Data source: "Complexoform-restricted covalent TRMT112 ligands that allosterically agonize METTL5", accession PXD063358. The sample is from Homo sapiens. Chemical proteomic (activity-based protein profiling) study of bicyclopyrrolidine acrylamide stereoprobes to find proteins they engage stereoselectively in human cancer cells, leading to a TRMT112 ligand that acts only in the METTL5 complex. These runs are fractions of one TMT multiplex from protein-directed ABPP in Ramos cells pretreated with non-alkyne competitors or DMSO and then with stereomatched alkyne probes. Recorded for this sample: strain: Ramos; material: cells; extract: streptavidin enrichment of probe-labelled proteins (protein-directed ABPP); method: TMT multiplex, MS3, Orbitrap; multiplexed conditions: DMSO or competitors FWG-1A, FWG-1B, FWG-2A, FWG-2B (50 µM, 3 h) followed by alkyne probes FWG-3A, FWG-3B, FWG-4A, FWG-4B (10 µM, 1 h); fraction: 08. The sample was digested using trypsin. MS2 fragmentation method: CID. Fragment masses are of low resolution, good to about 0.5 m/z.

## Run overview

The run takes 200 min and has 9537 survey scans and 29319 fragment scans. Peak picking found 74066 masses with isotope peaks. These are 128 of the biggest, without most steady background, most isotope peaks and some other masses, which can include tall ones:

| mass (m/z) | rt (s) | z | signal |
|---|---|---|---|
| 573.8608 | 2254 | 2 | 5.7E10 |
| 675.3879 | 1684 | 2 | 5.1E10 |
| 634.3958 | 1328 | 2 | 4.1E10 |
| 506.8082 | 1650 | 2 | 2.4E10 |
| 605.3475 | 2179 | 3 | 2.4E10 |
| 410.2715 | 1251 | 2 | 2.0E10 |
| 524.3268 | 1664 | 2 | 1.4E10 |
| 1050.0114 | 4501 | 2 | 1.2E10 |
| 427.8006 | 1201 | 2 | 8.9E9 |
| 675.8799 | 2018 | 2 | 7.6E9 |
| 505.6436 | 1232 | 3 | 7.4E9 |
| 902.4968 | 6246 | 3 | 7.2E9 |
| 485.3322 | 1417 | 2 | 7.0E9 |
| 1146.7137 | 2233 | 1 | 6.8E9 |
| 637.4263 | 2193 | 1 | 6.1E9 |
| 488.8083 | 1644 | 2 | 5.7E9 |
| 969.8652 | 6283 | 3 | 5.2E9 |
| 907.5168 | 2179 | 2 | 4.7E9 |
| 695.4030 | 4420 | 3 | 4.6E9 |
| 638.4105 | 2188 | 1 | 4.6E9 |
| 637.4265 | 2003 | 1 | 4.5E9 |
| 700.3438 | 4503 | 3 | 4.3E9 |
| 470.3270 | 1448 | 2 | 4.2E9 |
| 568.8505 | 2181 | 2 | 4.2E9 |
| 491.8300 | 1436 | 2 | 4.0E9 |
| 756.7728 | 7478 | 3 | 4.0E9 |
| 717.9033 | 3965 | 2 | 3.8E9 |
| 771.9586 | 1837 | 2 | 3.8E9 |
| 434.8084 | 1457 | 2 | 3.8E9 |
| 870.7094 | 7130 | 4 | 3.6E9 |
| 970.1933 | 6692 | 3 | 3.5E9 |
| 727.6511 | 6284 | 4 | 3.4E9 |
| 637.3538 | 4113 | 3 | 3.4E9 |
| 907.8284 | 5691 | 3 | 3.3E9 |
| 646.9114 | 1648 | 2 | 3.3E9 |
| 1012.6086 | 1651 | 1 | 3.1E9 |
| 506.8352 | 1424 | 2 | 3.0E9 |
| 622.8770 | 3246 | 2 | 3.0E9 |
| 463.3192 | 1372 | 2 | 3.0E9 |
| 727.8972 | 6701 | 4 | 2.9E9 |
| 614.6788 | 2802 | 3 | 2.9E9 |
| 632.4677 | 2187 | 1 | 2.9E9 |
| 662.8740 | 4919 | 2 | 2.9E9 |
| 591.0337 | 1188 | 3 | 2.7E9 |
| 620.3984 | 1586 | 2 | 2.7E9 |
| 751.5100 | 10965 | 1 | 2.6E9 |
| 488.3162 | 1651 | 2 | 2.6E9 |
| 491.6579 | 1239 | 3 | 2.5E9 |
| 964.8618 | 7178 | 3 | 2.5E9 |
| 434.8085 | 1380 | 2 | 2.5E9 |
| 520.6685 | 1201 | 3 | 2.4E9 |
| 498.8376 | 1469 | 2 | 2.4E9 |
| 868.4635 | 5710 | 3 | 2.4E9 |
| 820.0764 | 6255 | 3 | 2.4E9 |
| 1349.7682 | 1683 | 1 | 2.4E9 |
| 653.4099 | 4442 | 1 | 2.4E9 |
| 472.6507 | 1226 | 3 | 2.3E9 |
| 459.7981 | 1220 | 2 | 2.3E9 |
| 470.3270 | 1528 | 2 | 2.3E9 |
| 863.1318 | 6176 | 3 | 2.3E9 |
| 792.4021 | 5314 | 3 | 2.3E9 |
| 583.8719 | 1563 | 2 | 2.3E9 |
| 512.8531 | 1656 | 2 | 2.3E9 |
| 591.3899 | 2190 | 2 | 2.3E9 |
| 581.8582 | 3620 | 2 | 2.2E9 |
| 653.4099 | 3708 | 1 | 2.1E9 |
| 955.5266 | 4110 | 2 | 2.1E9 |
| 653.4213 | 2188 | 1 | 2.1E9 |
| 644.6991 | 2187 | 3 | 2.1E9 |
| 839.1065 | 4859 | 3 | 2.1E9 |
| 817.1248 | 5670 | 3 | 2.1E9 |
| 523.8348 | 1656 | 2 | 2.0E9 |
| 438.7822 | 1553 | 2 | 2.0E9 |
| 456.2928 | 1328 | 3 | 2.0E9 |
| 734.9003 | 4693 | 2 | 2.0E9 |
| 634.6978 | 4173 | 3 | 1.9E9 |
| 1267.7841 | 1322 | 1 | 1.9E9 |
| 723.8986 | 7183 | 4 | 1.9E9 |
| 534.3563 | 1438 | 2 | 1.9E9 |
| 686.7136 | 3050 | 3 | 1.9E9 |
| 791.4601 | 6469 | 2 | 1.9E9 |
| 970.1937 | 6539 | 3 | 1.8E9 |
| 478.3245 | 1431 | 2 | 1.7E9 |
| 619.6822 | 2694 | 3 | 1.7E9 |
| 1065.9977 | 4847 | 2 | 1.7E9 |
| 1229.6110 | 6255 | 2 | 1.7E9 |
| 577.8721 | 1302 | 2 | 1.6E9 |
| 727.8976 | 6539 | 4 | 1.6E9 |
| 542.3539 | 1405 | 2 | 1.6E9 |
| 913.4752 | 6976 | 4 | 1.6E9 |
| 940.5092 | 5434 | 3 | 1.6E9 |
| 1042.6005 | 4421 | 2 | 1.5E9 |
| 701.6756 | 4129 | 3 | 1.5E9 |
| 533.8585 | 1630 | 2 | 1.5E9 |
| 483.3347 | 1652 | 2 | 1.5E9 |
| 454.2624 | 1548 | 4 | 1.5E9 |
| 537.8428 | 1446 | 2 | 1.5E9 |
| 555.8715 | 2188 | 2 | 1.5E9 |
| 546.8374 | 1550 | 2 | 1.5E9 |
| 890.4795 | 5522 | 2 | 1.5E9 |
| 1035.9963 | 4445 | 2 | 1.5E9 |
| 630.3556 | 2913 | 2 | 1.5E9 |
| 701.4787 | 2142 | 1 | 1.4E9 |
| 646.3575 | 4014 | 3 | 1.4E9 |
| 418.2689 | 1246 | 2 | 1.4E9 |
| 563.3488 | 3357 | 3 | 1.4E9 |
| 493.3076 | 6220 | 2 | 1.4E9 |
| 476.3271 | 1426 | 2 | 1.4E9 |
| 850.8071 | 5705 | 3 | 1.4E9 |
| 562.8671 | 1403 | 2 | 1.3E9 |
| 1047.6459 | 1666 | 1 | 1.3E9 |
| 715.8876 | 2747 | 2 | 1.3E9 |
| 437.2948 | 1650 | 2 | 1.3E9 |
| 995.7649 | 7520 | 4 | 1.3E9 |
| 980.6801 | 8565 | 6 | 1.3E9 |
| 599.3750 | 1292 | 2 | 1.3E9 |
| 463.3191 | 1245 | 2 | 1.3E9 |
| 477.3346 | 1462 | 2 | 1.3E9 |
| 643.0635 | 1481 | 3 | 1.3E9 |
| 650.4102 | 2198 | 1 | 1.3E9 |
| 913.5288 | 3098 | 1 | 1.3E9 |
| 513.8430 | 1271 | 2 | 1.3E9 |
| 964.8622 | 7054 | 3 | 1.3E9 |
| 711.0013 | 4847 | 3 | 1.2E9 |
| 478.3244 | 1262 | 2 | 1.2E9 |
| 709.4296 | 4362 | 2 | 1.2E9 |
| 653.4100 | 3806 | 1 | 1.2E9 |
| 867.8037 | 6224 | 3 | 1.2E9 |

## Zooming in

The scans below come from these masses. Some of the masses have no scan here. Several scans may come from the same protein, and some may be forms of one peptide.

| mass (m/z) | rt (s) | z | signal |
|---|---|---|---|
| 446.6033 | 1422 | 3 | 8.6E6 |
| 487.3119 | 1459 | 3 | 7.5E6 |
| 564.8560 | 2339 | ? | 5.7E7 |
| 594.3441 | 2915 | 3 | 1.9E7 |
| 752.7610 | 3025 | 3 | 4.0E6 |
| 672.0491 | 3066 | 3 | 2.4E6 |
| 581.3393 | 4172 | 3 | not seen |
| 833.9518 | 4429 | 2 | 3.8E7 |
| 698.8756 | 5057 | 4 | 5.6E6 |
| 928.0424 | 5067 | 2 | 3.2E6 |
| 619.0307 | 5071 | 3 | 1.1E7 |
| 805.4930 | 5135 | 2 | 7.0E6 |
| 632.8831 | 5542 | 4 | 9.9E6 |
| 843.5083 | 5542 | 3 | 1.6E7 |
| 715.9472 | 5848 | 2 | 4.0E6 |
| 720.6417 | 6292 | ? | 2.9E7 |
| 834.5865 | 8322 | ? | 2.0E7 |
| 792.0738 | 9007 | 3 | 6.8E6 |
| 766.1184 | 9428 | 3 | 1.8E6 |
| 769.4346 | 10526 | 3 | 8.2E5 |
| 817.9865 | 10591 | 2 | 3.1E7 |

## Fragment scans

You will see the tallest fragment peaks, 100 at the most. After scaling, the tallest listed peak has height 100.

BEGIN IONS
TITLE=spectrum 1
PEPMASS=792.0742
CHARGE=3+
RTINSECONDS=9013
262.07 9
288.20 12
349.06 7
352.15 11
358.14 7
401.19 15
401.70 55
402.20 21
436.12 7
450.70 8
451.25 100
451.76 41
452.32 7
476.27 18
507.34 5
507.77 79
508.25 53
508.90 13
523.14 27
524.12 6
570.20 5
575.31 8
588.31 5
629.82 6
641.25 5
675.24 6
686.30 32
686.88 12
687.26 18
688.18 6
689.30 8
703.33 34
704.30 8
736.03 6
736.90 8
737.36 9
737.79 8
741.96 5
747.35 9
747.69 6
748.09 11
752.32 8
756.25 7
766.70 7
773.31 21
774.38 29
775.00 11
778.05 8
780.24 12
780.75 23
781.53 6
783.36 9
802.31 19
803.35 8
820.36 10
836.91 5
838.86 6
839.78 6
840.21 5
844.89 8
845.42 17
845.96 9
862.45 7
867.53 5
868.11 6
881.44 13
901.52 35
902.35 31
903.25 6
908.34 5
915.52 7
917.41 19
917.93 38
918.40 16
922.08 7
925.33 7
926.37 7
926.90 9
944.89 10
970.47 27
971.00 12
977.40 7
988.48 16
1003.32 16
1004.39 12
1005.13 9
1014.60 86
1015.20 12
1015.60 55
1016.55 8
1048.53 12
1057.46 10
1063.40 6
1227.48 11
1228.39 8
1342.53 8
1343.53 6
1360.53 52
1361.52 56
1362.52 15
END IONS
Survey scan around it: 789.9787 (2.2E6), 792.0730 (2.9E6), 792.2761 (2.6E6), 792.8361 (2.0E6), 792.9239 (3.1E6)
Rank 1: [TMTpro]-GNVQVVIPFLTESYSSSQD - 99%
From: Ubiquitin-like modifier-activating enzyme 1 (UBA1, P22314)
Matched peaks: 262.07 [y2] | 349.06 [y3] | 401.70 [b5^2] | 436.12 [y4] | 451.25 [b6^2] | 476.27 [b2] | 507.77 [b7^2] | 523.14 [y5] | 524.12 [y5 M+1] | 575.31 [b3] | 629.82 [b9^2] | 686.88 [b10^2] | 703.33 [b4] | 704.30 [b4 M+1] | 736.90 [b11^2] | 756.25 [y7-NH3] | 773.31 [y7] | 802.31 [b5] | 803.35 [b5 M+1] | 845.42 [b13^2] | 901.52 [b6] | 902.35 [y8] | 903.25 [y8 M+1] | 970.47 [b15^2] | 1003.32 [y9] | 1004.39 [y9 M+1] | 1014.60 [b7] | 1342.53 [y12-H2O] | 1360.53 [y12]

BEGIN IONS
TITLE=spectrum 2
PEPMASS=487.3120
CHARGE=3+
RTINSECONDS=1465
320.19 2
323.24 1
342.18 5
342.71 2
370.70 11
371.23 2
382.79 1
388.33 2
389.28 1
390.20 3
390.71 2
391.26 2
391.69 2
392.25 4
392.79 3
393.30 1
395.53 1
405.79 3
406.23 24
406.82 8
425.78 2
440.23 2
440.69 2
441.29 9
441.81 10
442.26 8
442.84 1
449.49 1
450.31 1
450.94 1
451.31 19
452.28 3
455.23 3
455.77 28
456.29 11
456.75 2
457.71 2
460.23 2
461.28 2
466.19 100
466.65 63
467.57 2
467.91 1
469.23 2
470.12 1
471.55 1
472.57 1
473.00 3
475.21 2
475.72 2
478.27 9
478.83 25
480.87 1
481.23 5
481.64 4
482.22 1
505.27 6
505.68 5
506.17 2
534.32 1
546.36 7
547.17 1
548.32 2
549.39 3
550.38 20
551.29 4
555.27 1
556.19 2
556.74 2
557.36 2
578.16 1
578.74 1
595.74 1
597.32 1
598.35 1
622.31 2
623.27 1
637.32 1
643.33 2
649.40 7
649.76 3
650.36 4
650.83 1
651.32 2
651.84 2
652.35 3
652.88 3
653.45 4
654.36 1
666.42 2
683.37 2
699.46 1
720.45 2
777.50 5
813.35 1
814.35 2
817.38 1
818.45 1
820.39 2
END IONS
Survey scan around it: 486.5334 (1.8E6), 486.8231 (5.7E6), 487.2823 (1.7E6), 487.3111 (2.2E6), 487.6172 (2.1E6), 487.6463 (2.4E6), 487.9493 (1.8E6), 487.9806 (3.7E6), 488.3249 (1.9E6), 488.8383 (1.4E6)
Rank 1: [TMTpro]-GIAHGAVVK[TMTpro] - 99%
From: Zinc finger protein 644 (ZNF644, Q9H582)
Matched peaks: 342.18 [b4^2] | 370.70 [b5^2] | 406.23 [b6^2] | 451.31 [y1] | 452.28 [y1 M+1] | 455.77 [b7^2] | 505.27 [b8^2] | 546.36 [b3] | 547.17 [b3 M+1] | 550.38 [y2] | 551.29 [y2 M+1] | 649.40 [y3] | 720.45 [y4] | 777.50 [y5]

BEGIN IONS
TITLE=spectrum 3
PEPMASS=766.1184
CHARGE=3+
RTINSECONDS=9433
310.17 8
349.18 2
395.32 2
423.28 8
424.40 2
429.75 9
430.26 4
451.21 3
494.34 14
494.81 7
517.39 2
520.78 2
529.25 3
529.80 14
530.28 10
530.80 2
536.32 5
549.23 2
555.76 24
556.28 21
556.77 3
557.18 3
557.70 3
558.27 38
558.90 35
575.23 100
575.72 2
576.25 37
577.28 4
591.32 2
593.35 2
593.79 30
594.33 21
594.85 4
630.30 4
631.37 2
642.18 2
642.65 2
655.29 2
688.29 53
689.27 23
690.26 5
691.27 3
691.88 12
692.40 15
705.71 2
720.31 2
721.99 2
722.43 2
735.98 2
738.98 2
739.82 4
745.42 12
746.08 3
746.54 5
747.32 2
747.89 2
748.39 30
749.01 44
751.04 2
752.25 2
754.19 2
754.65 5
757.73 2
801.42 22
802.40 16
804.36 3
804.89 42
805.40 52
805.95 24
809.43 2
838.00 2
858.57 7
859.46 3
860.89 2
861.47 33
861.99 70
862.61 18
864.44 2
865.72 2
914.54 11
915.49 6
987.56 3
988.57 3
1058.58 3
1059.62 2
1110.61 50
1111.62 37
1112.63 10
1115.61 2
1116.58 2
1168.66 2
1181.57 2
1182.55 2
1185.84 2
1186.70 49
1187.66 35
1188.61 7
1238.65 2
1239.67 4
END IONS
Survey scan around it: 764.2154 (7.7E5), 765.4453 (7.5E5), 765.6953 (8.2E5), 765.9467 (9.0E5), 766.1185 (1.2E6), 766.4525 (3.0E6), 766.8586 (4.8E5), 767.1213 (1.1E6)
Rank 1: [TMTpro]-VLLDIEAGAPVLLIPESSR - 99%
From: Intermembrane lipid transfer protein VPS13D (VPS13D, Q5THJ4)
Matched peaks: 429.75 [b5^2] | 494.34 [b6^2] | 529.80 [b7^2] | 555.76 [y10^2] | 558.27 [b8^2 or y5-NH3] | 575.23 [y5] | 593.79 [b9^2] | 655.29 [y13^2] | 688.29 [y6] | 689.27 [y6 M+1] | 692.40 [b11^2] | 745.42 [b4] | 748.39 [b12^2] | 801.42 [y7] | 805.40 [b13^2] | 858.57 [b5] | 859.46 [b5 M+1] | 861.99 [b14^2] | 914.54 [y8] | 915.49 [y8 M+1] | 987.56 [b6] | 1058.58 [b7] | 1059.62 [b7 M+1] | 1110.61 [y10] | 1111.62 [y10 M+1] | 1115.61 [b8] | 1168.66 [b9-H2O] | 1186.70 [b9] | 1187.66 [b9 M+1] | 1238.65 [y12]

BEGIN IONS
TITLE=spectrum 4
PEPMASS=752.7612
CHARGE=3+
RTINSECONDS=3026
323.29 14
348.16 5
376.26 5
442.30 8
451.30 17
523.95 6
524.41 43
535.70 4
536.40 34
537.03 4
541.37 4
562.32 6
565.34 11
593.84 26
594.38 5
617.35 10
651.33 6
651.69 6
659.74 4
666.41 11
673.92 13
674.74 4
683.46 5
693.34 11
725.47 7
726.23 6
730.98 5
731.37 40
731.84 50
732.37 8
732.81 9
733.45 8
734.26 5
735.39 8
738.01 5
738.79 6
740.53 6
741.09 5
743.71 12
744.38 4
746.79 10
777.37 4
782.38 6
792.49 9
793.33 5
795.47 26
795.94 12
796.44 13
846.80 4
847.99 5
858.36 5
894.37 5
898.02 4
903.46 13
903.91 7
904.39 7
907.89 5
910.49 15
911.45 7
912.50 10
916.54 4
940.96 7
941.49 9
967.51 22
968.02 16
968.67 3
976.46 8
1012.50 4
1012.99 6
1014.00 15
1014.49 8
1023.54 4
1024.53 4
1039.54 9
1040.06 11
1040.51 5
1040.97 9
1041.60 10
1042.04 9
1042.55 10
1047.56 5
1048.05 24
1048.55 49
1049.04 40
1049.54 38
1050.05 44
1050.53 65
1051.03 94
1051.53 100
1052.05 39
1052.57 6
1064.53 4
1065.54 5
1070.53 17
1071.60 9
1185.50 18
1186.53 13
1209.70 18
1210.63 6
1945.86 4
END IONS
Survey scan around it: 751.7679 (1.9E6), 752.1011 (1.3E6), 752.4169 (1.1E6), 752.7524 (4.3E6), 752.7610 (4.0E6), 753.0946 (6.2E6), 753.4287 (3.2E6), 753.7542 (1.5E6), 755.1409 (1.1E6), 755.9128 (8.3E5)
Rank 1: [TMTpro]-ASVMVYDDTSK[TMTpro]K[TMTpro] - 90%
From: Ena/VASP-like protein (EVL, Q9UI08)
Matched peaks: 348.16 [a1] | 376.26 [b1] | 442.30 [y2^2] | 451.30 [y1] | 535.70 [b7^2] | 562.32 [b3] | 651.33 [y6^2] | 693.34 [b4] | 746.79 [p-H2O^3] | 782.38 [y8^2] | 792.49 [b5] | 793.33 [b5 M+1] | 847.99 [y9^2] | 903.46 [b11^2] | 941.49 [y11^2] | 1070.53 [b7] | 1185.50 [b8]

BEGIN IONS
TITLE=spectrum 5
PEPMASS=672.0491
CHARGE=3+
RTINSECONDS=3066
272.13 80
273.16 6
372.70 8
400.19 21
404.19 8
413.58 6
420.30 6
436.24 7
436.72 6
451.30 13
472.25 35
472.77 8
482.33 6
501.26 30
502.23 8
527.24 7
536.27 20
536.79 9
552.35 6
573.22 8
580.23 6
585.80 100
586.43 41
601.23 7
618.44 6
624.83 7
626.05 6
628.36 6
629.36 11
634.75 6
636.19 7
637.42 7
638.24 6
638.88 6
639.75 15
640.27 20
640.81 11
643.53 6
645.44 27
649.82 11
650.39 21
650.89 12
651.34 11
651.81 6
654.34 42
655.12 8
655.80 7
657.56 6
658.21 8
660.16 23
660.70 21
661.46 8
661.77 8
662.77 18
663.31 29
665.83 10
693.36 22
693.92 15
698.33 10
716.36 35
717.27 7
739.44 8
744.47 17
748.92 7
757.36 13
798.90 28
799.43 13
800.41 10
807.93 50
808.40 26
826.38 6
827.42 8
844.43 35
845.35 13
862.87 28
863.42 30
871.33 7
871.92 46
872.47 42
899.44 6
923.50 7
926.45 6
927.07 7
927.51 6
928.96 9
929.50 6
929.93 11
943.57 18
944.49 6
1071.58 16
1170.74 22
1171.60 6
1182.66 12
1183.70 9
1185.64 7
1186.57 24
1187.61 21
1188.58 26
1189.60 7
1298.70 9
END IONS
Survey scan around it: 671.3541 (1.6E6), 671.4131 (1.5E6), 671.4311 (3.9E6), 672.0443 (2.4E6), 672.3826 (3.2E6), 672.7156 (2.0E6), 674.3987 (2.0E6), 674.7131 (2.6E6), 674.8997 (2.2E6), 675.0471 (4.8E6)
Rank 1: [TMTpro]-VLQVQAQVQSQTQPR - 99%
From: Cip1-interacting zinc finger protein (CIZ1, Q9ULV3)
Matched peaks: 272.13 [y2] | 400.19 [y3] | 404.19 [b1] | 472.25 [y8^2] | 501.26 [y4] | 502.23 [y4 M+1] | 536.27 [y9^2 or b7^2] | 585.80 [b8^2] | 628.36 [b3-NH3] | 629.36 [y5] | 645.44 [b3] | 650.39 [b9^2] | 693.36 [b10^2] | 698.33 [y6-H2O] | 716.36 [y6] | 717.27 [y6 M+1] | 744.47 [b4] | 757.36 [b11^2] | 798.90 [b12-H2O^2] | 807.93 [b12^2] | 826.38 [y7-H2O] | 827.42 [y7-NH3] | 844.43 [y7] | 845.35 [y7 M+1] | 871.92 [b13^2] | 943.57 [b6 or y8] | 1071.58 [y9 or b7] | 1170.74 [b8] | 1171.60 [b8 M+1] | 1298.70 [b9]

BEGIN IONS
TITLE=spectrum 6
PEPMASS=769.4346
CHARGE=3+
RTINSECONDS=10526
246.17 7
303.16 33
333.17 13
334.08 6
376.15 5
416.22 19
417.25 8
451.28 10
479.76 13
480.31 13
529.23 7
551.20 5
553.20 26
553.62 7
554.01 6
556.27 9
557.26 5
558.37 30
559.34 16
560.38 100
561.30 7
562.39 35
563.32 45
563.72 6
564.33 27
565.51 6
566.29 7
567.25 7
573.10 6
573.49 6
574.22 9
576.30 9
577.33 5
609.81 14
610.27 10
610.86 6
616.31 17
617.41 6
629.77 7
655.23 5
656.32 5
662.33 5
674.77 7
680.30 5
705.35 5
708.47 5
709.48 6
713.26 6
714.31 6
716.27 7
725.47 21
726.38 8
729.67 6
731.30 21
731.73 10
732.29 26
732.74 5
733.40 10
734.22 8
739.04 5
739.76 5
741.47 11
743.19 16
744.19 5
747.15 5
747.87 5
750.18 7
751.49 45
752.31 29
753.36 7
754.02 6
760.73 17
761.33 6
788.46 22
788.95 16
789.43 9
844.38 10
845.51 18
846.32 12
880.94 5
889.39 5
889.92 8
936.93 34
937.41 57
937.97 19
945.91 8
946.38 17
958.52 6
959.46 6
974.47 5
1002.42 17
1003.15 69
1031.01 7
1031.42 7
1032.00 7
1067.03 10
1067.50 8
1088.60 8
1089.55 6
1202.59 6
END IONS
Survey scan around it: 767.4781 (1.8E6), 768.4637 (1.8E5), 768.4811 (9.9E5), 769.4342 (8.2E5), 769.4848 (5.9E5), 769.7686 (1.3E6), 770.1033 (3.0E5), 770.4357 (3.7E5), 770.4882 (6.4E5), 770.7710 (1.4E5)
Rank 1: [TMTpro]-ASTPAILFLDEIDSILGAR - 90%
From: ATPase family gene 2 protein homolog B (AFG2B, Q9BVQ7)
Matched peaks: 246.17 [y2] | 303.16 [y3] | 376.15 [b1] | 416.22 [y4] | 529.23 [y5] | 609.81 [b9^2] | 616.31 [y6] | 617.41 [y6 M+1] | 731.30 [y7 or y13^2] | 732.29 [b5] | 788.95 [b12^2] | 844.38 [y8] | 845.51 [b6] | 846.32 [b6 M+1] | 936.93 [b15-H2O^2] | 945.91 [b15^2] | 958.52 [b7] | 1002.42 [b16^2] | 1031.01 [b17^2] | 1067.03 [b18^2] | 1088.60 [y10] | 1089.55 [y10 M+1]

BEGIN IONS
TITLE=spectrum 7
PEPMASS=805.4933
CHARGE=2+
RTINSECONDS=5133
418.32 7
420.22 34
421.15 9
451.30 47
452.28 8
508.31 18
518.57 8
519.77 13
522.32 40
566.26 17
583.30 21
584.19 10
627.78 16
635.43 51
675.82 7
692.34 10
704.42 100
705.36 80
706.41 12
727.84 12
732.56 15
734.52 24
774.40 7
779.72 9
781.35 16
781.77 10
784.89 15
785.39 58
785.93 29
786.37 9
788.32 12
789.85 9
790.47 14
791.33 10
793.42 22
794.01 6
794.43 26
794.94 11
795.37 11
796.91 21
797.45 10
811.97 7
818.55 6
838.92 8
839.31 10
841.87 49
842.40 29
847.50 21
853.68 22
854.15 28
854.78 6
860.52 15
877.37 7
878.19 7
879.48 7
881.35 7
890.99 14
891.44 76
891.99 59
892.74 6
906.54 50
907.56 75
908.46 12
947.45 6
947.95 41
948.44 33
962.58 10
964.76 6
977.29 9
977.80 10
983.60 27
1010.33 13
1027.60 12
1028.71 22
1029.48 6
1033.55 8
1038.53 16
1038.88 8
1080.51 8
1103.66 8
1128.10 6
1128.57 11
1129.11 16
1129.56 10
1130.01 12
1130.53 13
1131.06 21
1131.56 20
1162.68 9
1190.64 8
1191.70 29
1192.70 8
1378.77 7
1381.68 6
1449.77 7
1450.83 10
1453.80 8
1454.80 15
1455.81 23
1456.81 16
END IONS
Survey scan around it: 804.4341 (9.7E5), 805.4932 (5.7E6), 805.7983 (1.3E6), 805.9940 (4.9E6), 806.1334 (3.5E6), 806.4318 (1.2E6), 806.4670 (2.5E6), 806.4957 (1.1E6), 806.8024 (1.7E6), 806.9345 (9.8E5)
Rank 1: [TMTpro]-DYPLIPVGK[TMTpro] - 60%
From: Catalase (CAT, P04040), if the peptide is right
Matched peaks: 420.22 [b1] | 421.15 [b1 M+1] | 451.30 [y1] | 452.28 [y1 M+1] | 508.31 [y2] | 583.30 [b2] | 584.19 [b2 M+1] | 704.42 [y4] | 793.42 [b4] | 906.54 [b5] | 1027.60 [y7] | 1190.64 [y8]

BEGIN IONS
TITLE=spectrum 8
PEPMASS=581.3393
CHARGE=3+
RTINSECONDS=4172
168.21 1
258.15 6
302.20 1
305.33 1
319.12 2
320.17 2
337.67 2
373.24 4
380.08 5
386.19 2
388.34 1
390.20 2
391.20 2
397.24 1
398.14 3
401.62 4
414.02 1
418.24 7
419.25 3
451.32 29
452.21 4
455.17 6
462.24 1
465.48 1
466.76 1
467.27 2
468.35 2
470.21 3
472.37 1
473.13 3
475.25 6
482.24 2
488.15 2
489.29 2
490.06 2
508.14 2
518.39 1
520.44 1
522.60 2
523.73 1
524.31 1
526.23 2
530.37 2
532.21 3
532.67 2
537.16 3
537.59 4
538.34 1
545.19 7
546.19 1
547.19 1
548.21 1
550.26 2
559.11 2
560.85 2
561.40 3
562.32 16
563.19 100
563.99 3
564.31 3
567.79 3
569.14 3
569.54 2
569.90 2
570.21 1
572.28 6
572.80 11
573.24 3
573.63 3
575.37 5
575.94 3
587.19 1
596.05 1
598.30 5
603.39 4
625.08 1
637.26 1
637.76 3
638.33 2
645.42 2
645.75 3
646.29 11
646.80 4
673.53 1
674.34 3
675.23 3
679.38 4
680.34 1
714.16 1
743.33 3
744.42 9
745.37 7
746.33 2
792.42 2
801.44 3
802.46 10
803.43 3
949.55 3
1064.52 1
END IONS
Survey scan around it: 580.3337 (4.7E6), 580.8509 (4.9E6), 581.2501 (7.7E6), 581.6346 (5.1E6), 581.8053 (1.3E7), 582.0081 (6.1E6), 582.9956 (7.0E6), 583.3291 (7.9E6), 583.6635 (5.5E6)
Rank 1: [TMTpro]-LANAAGFNVEK[TMTpro] - 99%
From: Purine nucleoside phosphorylase LACC1 (LACC1, Q8IV20)
Matched peaks: 373.24 [b5^2] | 418.24 [b1] | 419.25 [b1 M+1] | 451.32 [y1] | 452.21 [y1 M+1] | 475.25 [b7^2] | 489.29 [b2] | 562.32 [y2-H2O] | 563.19 [y2-NH3] | 572.80 [b9-H2O^2] | 603.39 [b3] | 646.29 [b10^2] | 674.34 [b4] | 679.38 [y3] | 680.34 [y3 M+1] | 802.46 [b6] | 803.43 [b6 M+1] | 949.55 [b7]

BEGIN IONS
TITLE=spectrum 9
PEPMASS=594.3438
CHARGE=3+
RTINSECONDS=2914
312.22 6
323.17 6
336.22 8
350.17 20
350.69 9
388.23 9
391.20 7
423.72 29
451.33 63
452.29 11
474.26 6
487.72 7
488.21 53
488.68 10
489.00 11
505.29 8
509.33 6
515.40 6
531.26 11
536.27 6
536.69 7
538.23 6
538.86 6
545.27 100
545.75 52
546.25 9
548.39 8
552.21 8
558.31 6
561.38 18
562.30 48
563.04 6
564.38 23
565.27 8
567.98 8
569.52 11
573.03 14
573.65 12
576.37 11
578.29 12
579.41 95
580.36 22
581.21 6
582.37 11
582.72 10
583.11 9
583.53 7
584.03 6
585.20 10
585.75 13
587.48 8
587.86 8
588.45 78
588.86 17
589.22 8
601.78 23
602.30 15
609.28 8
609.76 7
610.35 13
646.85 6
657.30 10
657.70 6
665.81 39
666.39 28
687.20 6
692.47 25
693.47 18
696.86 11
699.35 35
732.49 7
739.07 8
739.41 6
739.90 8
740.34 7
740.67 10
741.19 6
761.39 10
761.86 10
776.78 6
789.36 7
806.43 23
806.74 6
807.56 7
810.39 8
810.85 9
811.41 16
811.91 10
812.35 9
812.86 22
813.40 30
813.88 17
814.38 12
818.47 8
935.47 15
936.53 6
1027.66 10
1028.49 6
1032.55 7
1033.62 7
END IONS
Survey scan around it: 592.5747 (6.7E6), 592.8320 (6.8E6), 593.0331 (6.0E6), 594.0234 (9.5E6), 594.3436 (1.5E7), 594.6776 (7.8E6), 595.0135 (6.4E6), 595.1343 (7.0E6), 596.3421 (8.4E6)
Rank 1: [TMTpro]-SLGHFENLQK[TMTpro] - 99%
From: Cip1-interacting zinc finger protein (CIZ1, Q9ULV3)
Matched peaks: 350.17 [b4^2] | 423.72 [b5^2] | 451.33 [y1] | 452.29 [y1 M+1] | 488.21 [b6^2] | 505.29 [b2] | 545.27 [b7^2] | 561.38 [y2-H2O] | 562.30 [b3] | 579.41 [y2] | 580.36 [y2 M+1] | 588.45 [p-H2O^3] | 610.35 [y7^2] | 665.81 [b9^2] | 692.47 [y3] | 699.35 [b4] | 806.43 [y4] | 935.47 [y5] | 936.53 [y5 M+1]

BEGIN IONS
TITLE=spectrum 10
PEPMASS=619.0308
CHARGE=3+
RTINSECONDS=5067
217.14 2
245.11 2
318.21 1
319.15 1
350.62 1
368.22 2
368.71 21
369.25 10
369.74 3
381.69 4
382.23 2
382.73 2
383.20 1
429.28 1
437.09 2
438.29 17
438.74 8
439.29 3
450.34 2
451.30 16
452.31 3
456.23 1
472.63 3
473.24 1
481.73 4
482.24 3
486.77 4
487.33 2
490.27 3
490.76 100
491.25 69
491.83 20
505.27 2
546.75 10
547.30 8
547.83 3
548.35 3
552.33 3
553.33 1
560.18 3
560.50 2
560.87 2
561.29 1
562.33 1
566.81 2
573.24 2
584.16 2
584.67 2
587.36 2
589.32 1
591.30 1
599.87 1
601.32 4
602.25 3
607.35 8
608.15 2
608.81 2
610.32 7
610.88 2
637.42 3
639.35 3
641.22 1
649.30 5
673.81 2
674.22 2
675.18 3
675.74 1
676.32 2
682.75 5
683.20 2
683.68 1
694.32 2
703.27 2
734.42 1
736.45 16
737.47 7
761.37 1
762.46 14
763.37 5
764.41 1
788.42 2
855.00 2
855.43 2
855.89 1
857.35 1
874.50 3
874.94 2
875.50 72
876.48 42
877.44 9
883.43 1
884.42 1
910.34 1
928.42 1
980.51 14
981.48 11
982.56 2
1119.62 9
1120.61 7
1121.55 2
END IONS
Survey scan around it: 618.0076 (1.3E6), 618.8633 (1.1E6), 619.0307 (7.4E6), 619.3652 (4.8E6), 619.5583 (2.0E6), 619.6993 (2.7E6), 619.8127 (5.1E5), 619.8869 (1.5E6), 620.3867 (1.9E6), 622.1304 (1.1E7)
Rank 1: [TMTpro]-SQEIIPFPSTK[TMTpro] - 99%
From: Tyrosyl-DNA phosphodiesterase 2 (TDP2, O95551)
Matched peaks: 368.71 [y4^2] | 438.29 [b5^2] | 451.30 [y1] | 452.31 [y1 M+1] | 486.77 [b6^2] | 490.76 [y6^2] | 547.30 [y7^2] | 552.33 [y2] | 553.33 [y2 M+1] | 560.50 [b7^2] | 608.81 [b8^2] | 639.35 [y3] | 649.30 [b3] | 736.45 [y4] | 737.47 [y4 M+1] | 762.46 [b4] | 763.37 [b4 M+1] | 875.50 [b5] | 876.48 [b5 M+1] | 980.51 [y6] | 981.48 [y6 M+1] | 1119.62 [b7] | 1120.61 [b7 M+1]

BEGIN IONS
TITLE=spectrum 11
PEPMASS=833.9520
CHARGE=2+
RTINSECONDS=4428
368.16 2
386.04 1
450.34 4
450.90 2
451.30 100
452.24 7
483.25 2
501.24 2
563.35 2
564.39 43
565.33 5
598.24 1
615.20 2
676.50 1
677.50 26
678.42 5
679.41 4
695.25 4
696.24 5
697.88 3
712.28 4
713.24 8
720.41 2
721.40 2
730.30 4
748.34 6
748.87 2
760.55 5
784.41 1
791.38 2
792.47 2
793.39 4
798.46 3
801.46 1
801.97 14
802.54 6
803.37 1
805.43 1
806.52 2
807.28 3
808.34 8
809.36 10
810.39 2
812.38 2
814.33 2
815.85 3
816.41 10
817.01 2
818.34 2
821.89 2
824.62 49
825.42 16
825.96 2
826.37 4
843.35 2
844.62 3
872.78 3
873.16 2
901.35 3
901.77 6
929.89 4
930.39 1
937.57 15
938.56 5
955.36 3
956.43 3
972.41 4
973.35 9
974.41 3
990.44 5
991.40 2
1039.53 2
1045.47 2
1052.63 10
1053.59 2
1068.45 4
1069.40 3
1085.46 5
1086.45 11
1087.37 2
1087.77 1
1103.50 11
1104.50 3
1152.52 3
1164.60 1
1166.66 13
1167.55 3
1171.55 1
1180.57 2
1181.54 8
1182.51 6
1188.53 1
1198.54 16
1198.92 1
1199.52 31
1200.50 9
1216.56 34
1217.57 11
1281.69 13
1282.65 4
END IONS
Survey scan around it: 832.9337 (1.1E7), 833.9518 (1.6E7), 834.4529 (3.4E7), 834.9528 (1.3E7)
Rank 1: [TMTpro]-M[Oxidation]YPIDFEK[TMTpro] - 50%
From: Ubiquitin-like modifier-activating enzyme 1 (UBA1, P22314), if the peptide is right
Matched peaks: 451.30 [y1] | 452.24 [b1] | 712.28 [b3] | 824.62 [p-H2O^2] | 937.57 [y5-H2O] | 1052.63 [y6] | 1053.59 [y6 M+1] | 1198.54 [b7-H2O] | 1216.56 [b7] | 1217.57 [b7 M+1]

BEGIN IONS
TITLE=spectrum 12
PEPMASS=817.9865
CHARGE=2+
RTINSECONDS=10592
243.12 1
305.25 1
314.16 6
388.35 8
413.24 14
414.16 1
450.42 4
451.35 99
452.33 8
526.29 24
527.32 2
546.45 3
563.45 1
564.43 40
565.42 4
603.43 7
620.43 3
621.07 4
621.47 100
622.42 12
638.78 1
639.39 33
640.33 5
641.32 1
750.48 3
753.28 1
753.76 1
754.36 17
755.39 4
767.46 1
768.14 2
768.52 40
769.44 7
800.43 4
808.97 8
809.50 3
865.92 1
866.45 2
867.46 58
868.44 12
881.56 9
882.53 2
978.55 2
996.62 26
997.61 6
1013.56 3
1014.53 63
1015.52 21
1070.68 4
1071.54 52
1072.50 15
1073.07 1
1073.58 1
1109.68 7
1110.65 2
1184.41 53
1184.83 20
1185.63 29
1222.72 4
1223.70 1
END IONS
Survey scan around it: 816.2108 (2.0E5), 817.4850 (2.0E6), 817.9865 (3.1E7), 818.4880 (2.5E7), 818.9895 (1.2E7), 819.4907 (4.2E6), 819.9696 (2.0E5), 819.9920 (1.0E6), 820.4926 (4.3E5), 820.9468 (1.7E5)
Rank 1: [Acetyl]-AEAVLIDLFGLK[TMTpro] - 99%
From: Purine nucleoside phosphorylase LACC1 (LACC1, Q8IV20)
Matched peaks: 243.12 [b2] | 314.16 [b3] | 413.24 [b4] | 414.16 [b4 M+1] | 451.35 [y1] | 452.33 [y1 M+1] | 526.29 [b5] | 527.32 [b5 M+1] | 564.43 [y2] | 565.42 [y2 M+1] | 603.43 [y3-H2O] | 621.47 [y3] | 622.42 [y3 M+1] | 639.39 [b6] | 640.33 [b6 M+1] | 750.48 [y4-H2O] | 754.36 [b7] | 755.39 [b7 M+1] | 768.52 [y4] | 769.44 [y4 M+1] | 808.97 [p-H2O^2] | 867.46 [b8] | 868.44 [b8 M+1] | 881.56 [y5] | 882.53 [y5 M+1] | 996.62 [y6] | 997.61 [y6 M+1] | 1014.53 [b9] | 1015.52 [b9 M+1] | 1071.54 [b10] | 1072.50 [b10 M+1] | 1109.68 [y7] | 1110.65 [y7 M+1] | 1184.83 [b11] | 1222.72 [y8] | 1223.70 [y8 M+1]

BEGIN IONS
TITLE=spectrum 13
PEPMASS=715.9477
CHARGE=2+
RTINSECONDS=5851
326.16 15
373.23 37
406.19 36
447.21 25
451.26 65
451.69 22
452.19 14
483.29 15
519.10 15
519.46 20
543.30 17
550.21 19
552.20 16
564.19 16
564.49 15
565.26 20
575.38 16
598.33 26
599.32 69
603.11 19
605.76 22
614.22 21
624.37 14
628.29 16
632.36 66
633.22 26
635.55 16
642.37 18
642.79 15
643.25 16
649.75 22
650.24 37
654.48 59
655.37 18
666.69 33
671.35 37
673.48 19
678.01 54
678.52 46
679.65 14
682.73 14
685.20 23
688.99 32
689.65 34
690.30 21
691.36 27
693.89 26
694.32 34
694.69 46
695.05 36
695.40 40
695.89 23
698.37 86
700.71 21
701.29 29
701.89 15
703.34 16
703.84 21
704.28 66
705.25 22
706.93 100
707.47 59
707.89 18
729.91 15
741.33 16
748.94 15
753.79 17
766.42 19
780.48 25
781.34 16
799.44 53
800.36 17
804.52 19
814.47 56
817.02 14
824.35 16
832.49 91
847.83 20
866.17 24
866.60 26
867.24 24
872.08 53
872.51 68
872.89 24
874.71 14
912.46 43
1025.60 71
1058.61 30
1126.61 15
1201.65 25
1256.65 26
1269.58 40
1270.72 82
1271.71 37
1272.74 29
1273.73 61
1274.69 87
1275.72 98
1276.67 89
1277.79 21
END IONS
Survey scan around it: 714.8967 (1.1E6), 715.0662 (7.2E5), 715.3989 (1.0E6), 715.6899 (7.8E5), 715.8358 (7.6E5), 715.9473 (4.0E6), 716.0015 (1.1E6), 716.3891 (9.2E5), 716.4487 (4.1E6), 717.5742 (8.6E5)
Rank 1: [TMTpro]-TLLSIPEVVR - 99%
From: Sperm-associated antigen 5 (SPAG5, Q96R06)
Matched peaks: 373.23 [y3] | 406.19 [b1] | 599.32 [y5] | 632.36 [b3] | 633.22 [b3 M+1] | 691.36 [a4] | 706.93 [p-H2O^2] | 799.44 [y7] | 800.36 [y7 M+1] | 814.47 [b5-H2O] | 832.49 [b5] | 912.46 [y8] | 1025.60 [y9] | 1058.61 [b7] | 1256.65 [b9]

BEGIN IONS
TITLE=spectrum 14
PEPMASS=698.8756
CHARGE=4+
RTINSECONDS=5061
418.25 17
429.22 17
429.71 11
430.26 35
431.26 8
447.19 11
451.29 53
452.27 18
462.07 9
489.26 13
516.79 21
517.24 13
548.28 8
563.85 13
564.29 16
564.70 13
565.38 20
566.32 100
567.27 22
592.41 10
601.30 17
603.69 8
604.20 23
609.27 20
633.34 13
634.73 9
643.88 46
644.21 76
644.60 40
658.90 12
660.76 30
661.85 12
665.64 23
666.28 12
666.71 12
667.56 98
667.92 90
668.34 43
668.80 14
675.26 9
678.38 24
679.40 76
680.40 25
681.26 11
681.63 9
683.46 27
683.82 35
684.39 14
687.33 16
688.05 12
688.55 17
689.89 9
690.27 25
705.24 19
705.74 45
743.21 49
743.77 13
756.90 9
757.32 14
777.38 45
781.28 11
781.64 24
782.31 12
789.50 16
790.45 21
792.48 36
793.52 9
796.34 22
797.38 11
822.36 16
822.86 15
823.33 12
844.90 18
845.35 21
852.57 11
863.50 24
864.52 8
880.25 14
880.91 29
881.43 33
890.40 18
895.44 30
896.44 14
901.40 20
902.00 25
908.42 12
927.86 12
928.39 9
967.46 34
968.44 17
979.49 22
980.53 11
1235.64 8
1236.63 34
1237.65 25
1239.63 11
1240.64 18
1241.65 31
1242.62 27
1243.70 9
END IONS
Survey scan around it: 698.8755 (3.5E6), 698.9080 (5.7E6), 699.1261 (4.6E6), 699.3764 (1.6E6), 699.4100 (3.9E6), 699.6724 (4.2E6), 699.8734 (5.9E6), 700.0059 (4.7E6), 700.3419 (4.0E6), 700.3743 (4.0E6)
Rank 1: [TMTpro]-NFTEVHPDYGSHIQALLDK[TMTpro] - 99%
From: Catalase (CAT, P04040)
Matched peaks: 451.29 [y1] | 452.27 [y1 M+1] | 548.28 [b2-H2O or y2-H2O] | 565.38 [b7^2] | 566.32 [y2 or b2] | 644.21 [b14^3] | 667.92 [b15^3] | 679.40 [y3] | 680.40 [y3 M+1] | 743.21 [y17^3 or b17^3] | 792.48 [y4] | 793.52 [y4 M+1] | 796.34 [b4] | 797.38 [b4 M+1] | 844.90 [b12^2] | 863.50 [y5] | 864.52 [y5 M+1] | 881.43 [y13^2] | 895.44 [b5] | 896.44 [b5 M+1] | 901.40 [b13^2] | 1241.65 [y8] | 1242.62 [y8 M+1]

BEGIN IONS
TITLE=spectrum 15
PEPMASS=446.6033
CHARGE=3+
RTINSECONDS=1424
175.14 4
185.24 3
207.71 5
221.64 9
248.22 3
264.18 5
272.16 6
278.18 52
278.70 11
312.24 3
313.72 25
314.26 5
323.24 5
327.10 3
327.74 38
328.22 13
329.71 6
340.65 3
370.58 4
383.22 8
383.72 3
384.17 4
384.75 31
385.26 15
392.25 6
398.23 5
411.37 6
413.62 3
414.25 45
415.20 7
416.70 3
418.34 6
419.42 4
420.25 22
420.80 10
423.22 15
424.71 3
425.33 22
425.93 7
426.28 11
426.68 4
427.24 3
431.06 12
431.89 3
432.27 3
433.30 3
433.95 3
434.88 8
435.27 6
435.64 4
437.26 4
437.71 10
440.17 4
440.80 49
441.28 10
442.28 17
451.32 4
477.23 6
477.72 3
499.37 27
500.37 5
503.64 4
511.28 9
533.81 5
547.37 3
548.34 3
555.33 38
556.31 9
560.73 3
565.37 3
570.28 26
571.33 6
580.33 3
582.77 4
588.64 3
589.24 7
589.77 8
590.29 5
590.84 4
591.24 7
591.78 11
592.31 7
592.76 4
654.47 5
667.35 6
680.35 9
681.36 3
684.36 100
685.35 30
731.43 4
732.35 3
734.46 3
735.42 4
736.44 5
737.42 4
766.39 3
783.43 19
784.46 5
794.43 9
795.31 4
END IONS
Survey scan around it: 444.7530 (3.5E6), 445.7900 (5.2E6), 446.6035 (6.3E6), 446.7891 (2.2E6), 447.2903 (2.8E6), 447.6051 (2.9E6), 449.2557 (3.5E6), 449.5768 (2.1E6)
Rank 1: [TMTpro]-HIVNANLPR - 99%
From: Zinc finger protein 644 (ZNF644, Q9H582)
Matched peaks: 175.14 [y1] | 221.64 [b1^2] | 272.16 [y2] | 278.18 [b2^2] | 327.74 [b3^2] | 384.75 [b4^2] | 385.26 [y3] | 414.25 [a1] | 420.25 [b5^2] | 440.80 [p-H2O^3] | 442.28 [b1] | 499.37 [y4] | 500.37 [y4 M+1] | 555.33 [b2] | 556.31 [b2 M+1] | 570.28 [y5] | 571.33 [y5 M+1] | 654.47 [b3] | 684.36 [y6] | 685.35 [y6 M+1] | 783.43 [y7] | 784.46 [y7 M+1]

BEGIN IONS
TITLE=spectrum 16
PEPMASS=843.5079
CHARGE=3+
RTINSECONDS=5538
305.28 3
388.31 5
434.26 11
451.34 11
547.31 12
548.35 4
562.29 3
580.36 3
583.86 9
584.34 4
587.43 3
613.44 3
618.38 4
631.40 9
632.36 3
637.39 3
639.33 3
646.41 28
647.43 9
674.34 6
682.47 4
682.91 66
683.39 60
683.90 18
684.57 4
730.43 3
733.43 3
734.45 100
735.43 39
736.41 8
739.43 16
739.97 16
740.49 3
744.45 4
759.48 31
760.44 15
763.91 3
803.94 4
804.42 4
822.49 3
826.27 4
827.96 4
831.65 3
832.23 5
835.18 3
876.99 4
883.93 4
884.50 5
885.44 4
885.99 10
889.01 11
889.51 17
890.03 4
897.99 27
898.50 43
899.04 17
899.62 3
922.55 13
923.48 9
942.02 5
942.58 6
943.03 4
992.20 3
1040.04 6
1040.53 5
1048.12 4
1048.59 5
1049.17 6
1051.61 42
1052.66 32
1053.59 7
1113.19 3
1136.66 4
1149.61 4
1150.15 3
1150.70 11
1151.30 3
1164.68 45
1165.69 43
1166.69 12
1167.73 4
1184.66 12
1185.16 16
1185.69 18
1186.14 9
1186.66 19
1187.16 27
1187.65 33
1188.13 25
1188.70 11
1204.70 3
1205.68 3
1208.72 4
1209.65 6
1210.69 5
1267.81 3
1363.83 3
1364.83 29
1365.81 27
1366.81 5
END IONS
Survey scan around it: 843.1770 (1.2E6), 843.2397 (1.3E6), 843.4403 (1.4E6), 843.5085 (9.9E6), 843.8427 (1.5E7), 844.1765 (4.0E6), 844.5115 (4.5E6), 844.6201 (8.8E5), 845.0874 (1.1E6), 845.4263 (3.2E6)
Rank 1: [TMTpro]-ELVLYEIPTK[TMTpro]PGEK[TMTpro] - 99%
From: Valine--tRNA ligase, mitochondrial (VARS2, Q5ST30)
Matched peaks: 434.26 [b1] | 451.34 [y1] | 547.31 [b2] | 548.35 [b2 M+1] | 580.36 [y2] | 583.86 [y5^2] | 618.38 [a3] | 631.40 [b8^2] | 637.39 [y3] | 646.41 [b3] | 647.43 [b3 M+1] | 682.91 [y7^2] | 734.45 [y4] | 735.43 [y4 M+1] | 739.43 [y8^2] | 759.48 [b4] | 760.44 [b4 M+1] | 803.94 [y9^2] | 885.99 [y10^2] | 889.01 [b10-H2O^2] | 898.50 [b10^2] | 922.55 [b5] | 923.48 [b5 M+1] | 942.02 [y11^2] | 1048.12 [y13^2] | 1051.61 [b6] | 1052.66 [b6 M+1] | 1164.68 [b7] | 1267.81 [y6] | 1364.83 [y7] | 1365.81 [y7 M+1]

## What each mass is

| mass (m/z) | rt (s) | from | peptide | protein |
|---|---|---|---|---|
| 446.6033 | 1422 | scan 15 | [TMTpro]-HIVNANLPR | ZNF644 |
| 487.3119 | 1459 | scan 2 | [TMTpro]-GIAHGAVVK[TMTpro] | ZNF644 |
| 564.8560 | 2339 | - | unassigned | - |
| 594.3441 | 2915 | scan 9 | [TMTpro]-SLGHFENLQK[TMTpro] | CIZ1 |
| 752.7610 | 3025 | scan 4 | [TMTpro]-ASVMVYDDTSK[TMTpro]K[TMTpro] | EVL |
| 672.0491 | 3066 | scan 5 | [TMTpro]-VLQVQAQVQSQTQPR | CIZ1 |
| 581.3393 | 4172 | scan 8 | [TMTpro]-LANAAGFNVEK[TMTpro] | LACC1 |
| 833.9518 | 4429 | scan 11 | [TMTpro]-M[Oxidation]YPIDFEK[TMTpro] (uncertain) | UBA1, if the peptide is right |
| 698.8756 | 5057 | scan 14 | [TMTpro]-NFTEVHPDYGSHIQALLDK[TMTpro] | CAT |
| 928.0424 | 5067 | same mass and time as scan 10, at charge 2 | [TMTpro]-SQEIIPFPSTK[TMTpro] | TDP2 |
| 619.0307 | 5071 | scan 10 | [TMTpro]-SQEIIPFPSTK[TMTpro] | TDP2 |
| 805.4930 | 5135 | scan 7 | [TMTpro]-DYPLIPVGK[TMTpro] (uncertain) | CAT, if the peptide is right |
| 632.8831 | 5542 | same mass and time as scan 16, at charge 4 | [TMTpro]-ELVLYEIPTK[TMTpro]PGEK[TMTpro] | VARS2 |
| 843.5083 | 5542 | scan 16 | [TMTpro]-ELVLYEIPTK[TMTpro]PGEK[TMTpro] | VARS2 |
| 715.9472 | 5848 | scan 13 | [TMTpro]-TLLSIPEVVR | SPAG5 |
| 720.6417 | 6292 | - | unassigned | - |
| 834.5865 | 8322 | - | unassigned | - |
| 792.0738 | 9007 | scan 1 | [TMTpro]-GNVQVVIPFLTESYSSSQD | UBA1 |
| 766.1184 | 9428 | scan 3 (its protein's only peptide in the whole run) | [TMTpro]-VLLDIEAGAPVLLIPESSR | VPS13D (rests on one peptide) |
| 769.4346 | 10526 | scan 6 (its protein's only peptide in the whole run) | [TMTpro]-ASTPAILFLDEIDSILGAR | AFG2B (rests on one peptide) |
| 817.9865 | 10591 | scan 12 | [Acetyl]-AEAVLIDLFGLK[TMTpro] | LACC1 |

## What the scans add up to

- Scans 2 and 15: 2 peptides of Zinc finger protein 644 (ZNF644, Q9H582). These scans cover residues 545-553 and 1287-1295 of its 1327 residues.
- Scans 5 and 9: 2 peptides of Cip1-interacting zinc finger protein (CIZ1, Q9ULV3). These scans cover residues 315-329 and 821-830 of its 898 residues.
- Scans 8 and 12: 2 peptides of Purine nucleoside phosphorylase LACC1 (LACC1, Q8IV20). These scans cover residues 2-13 and 232-242 of its 430 residues.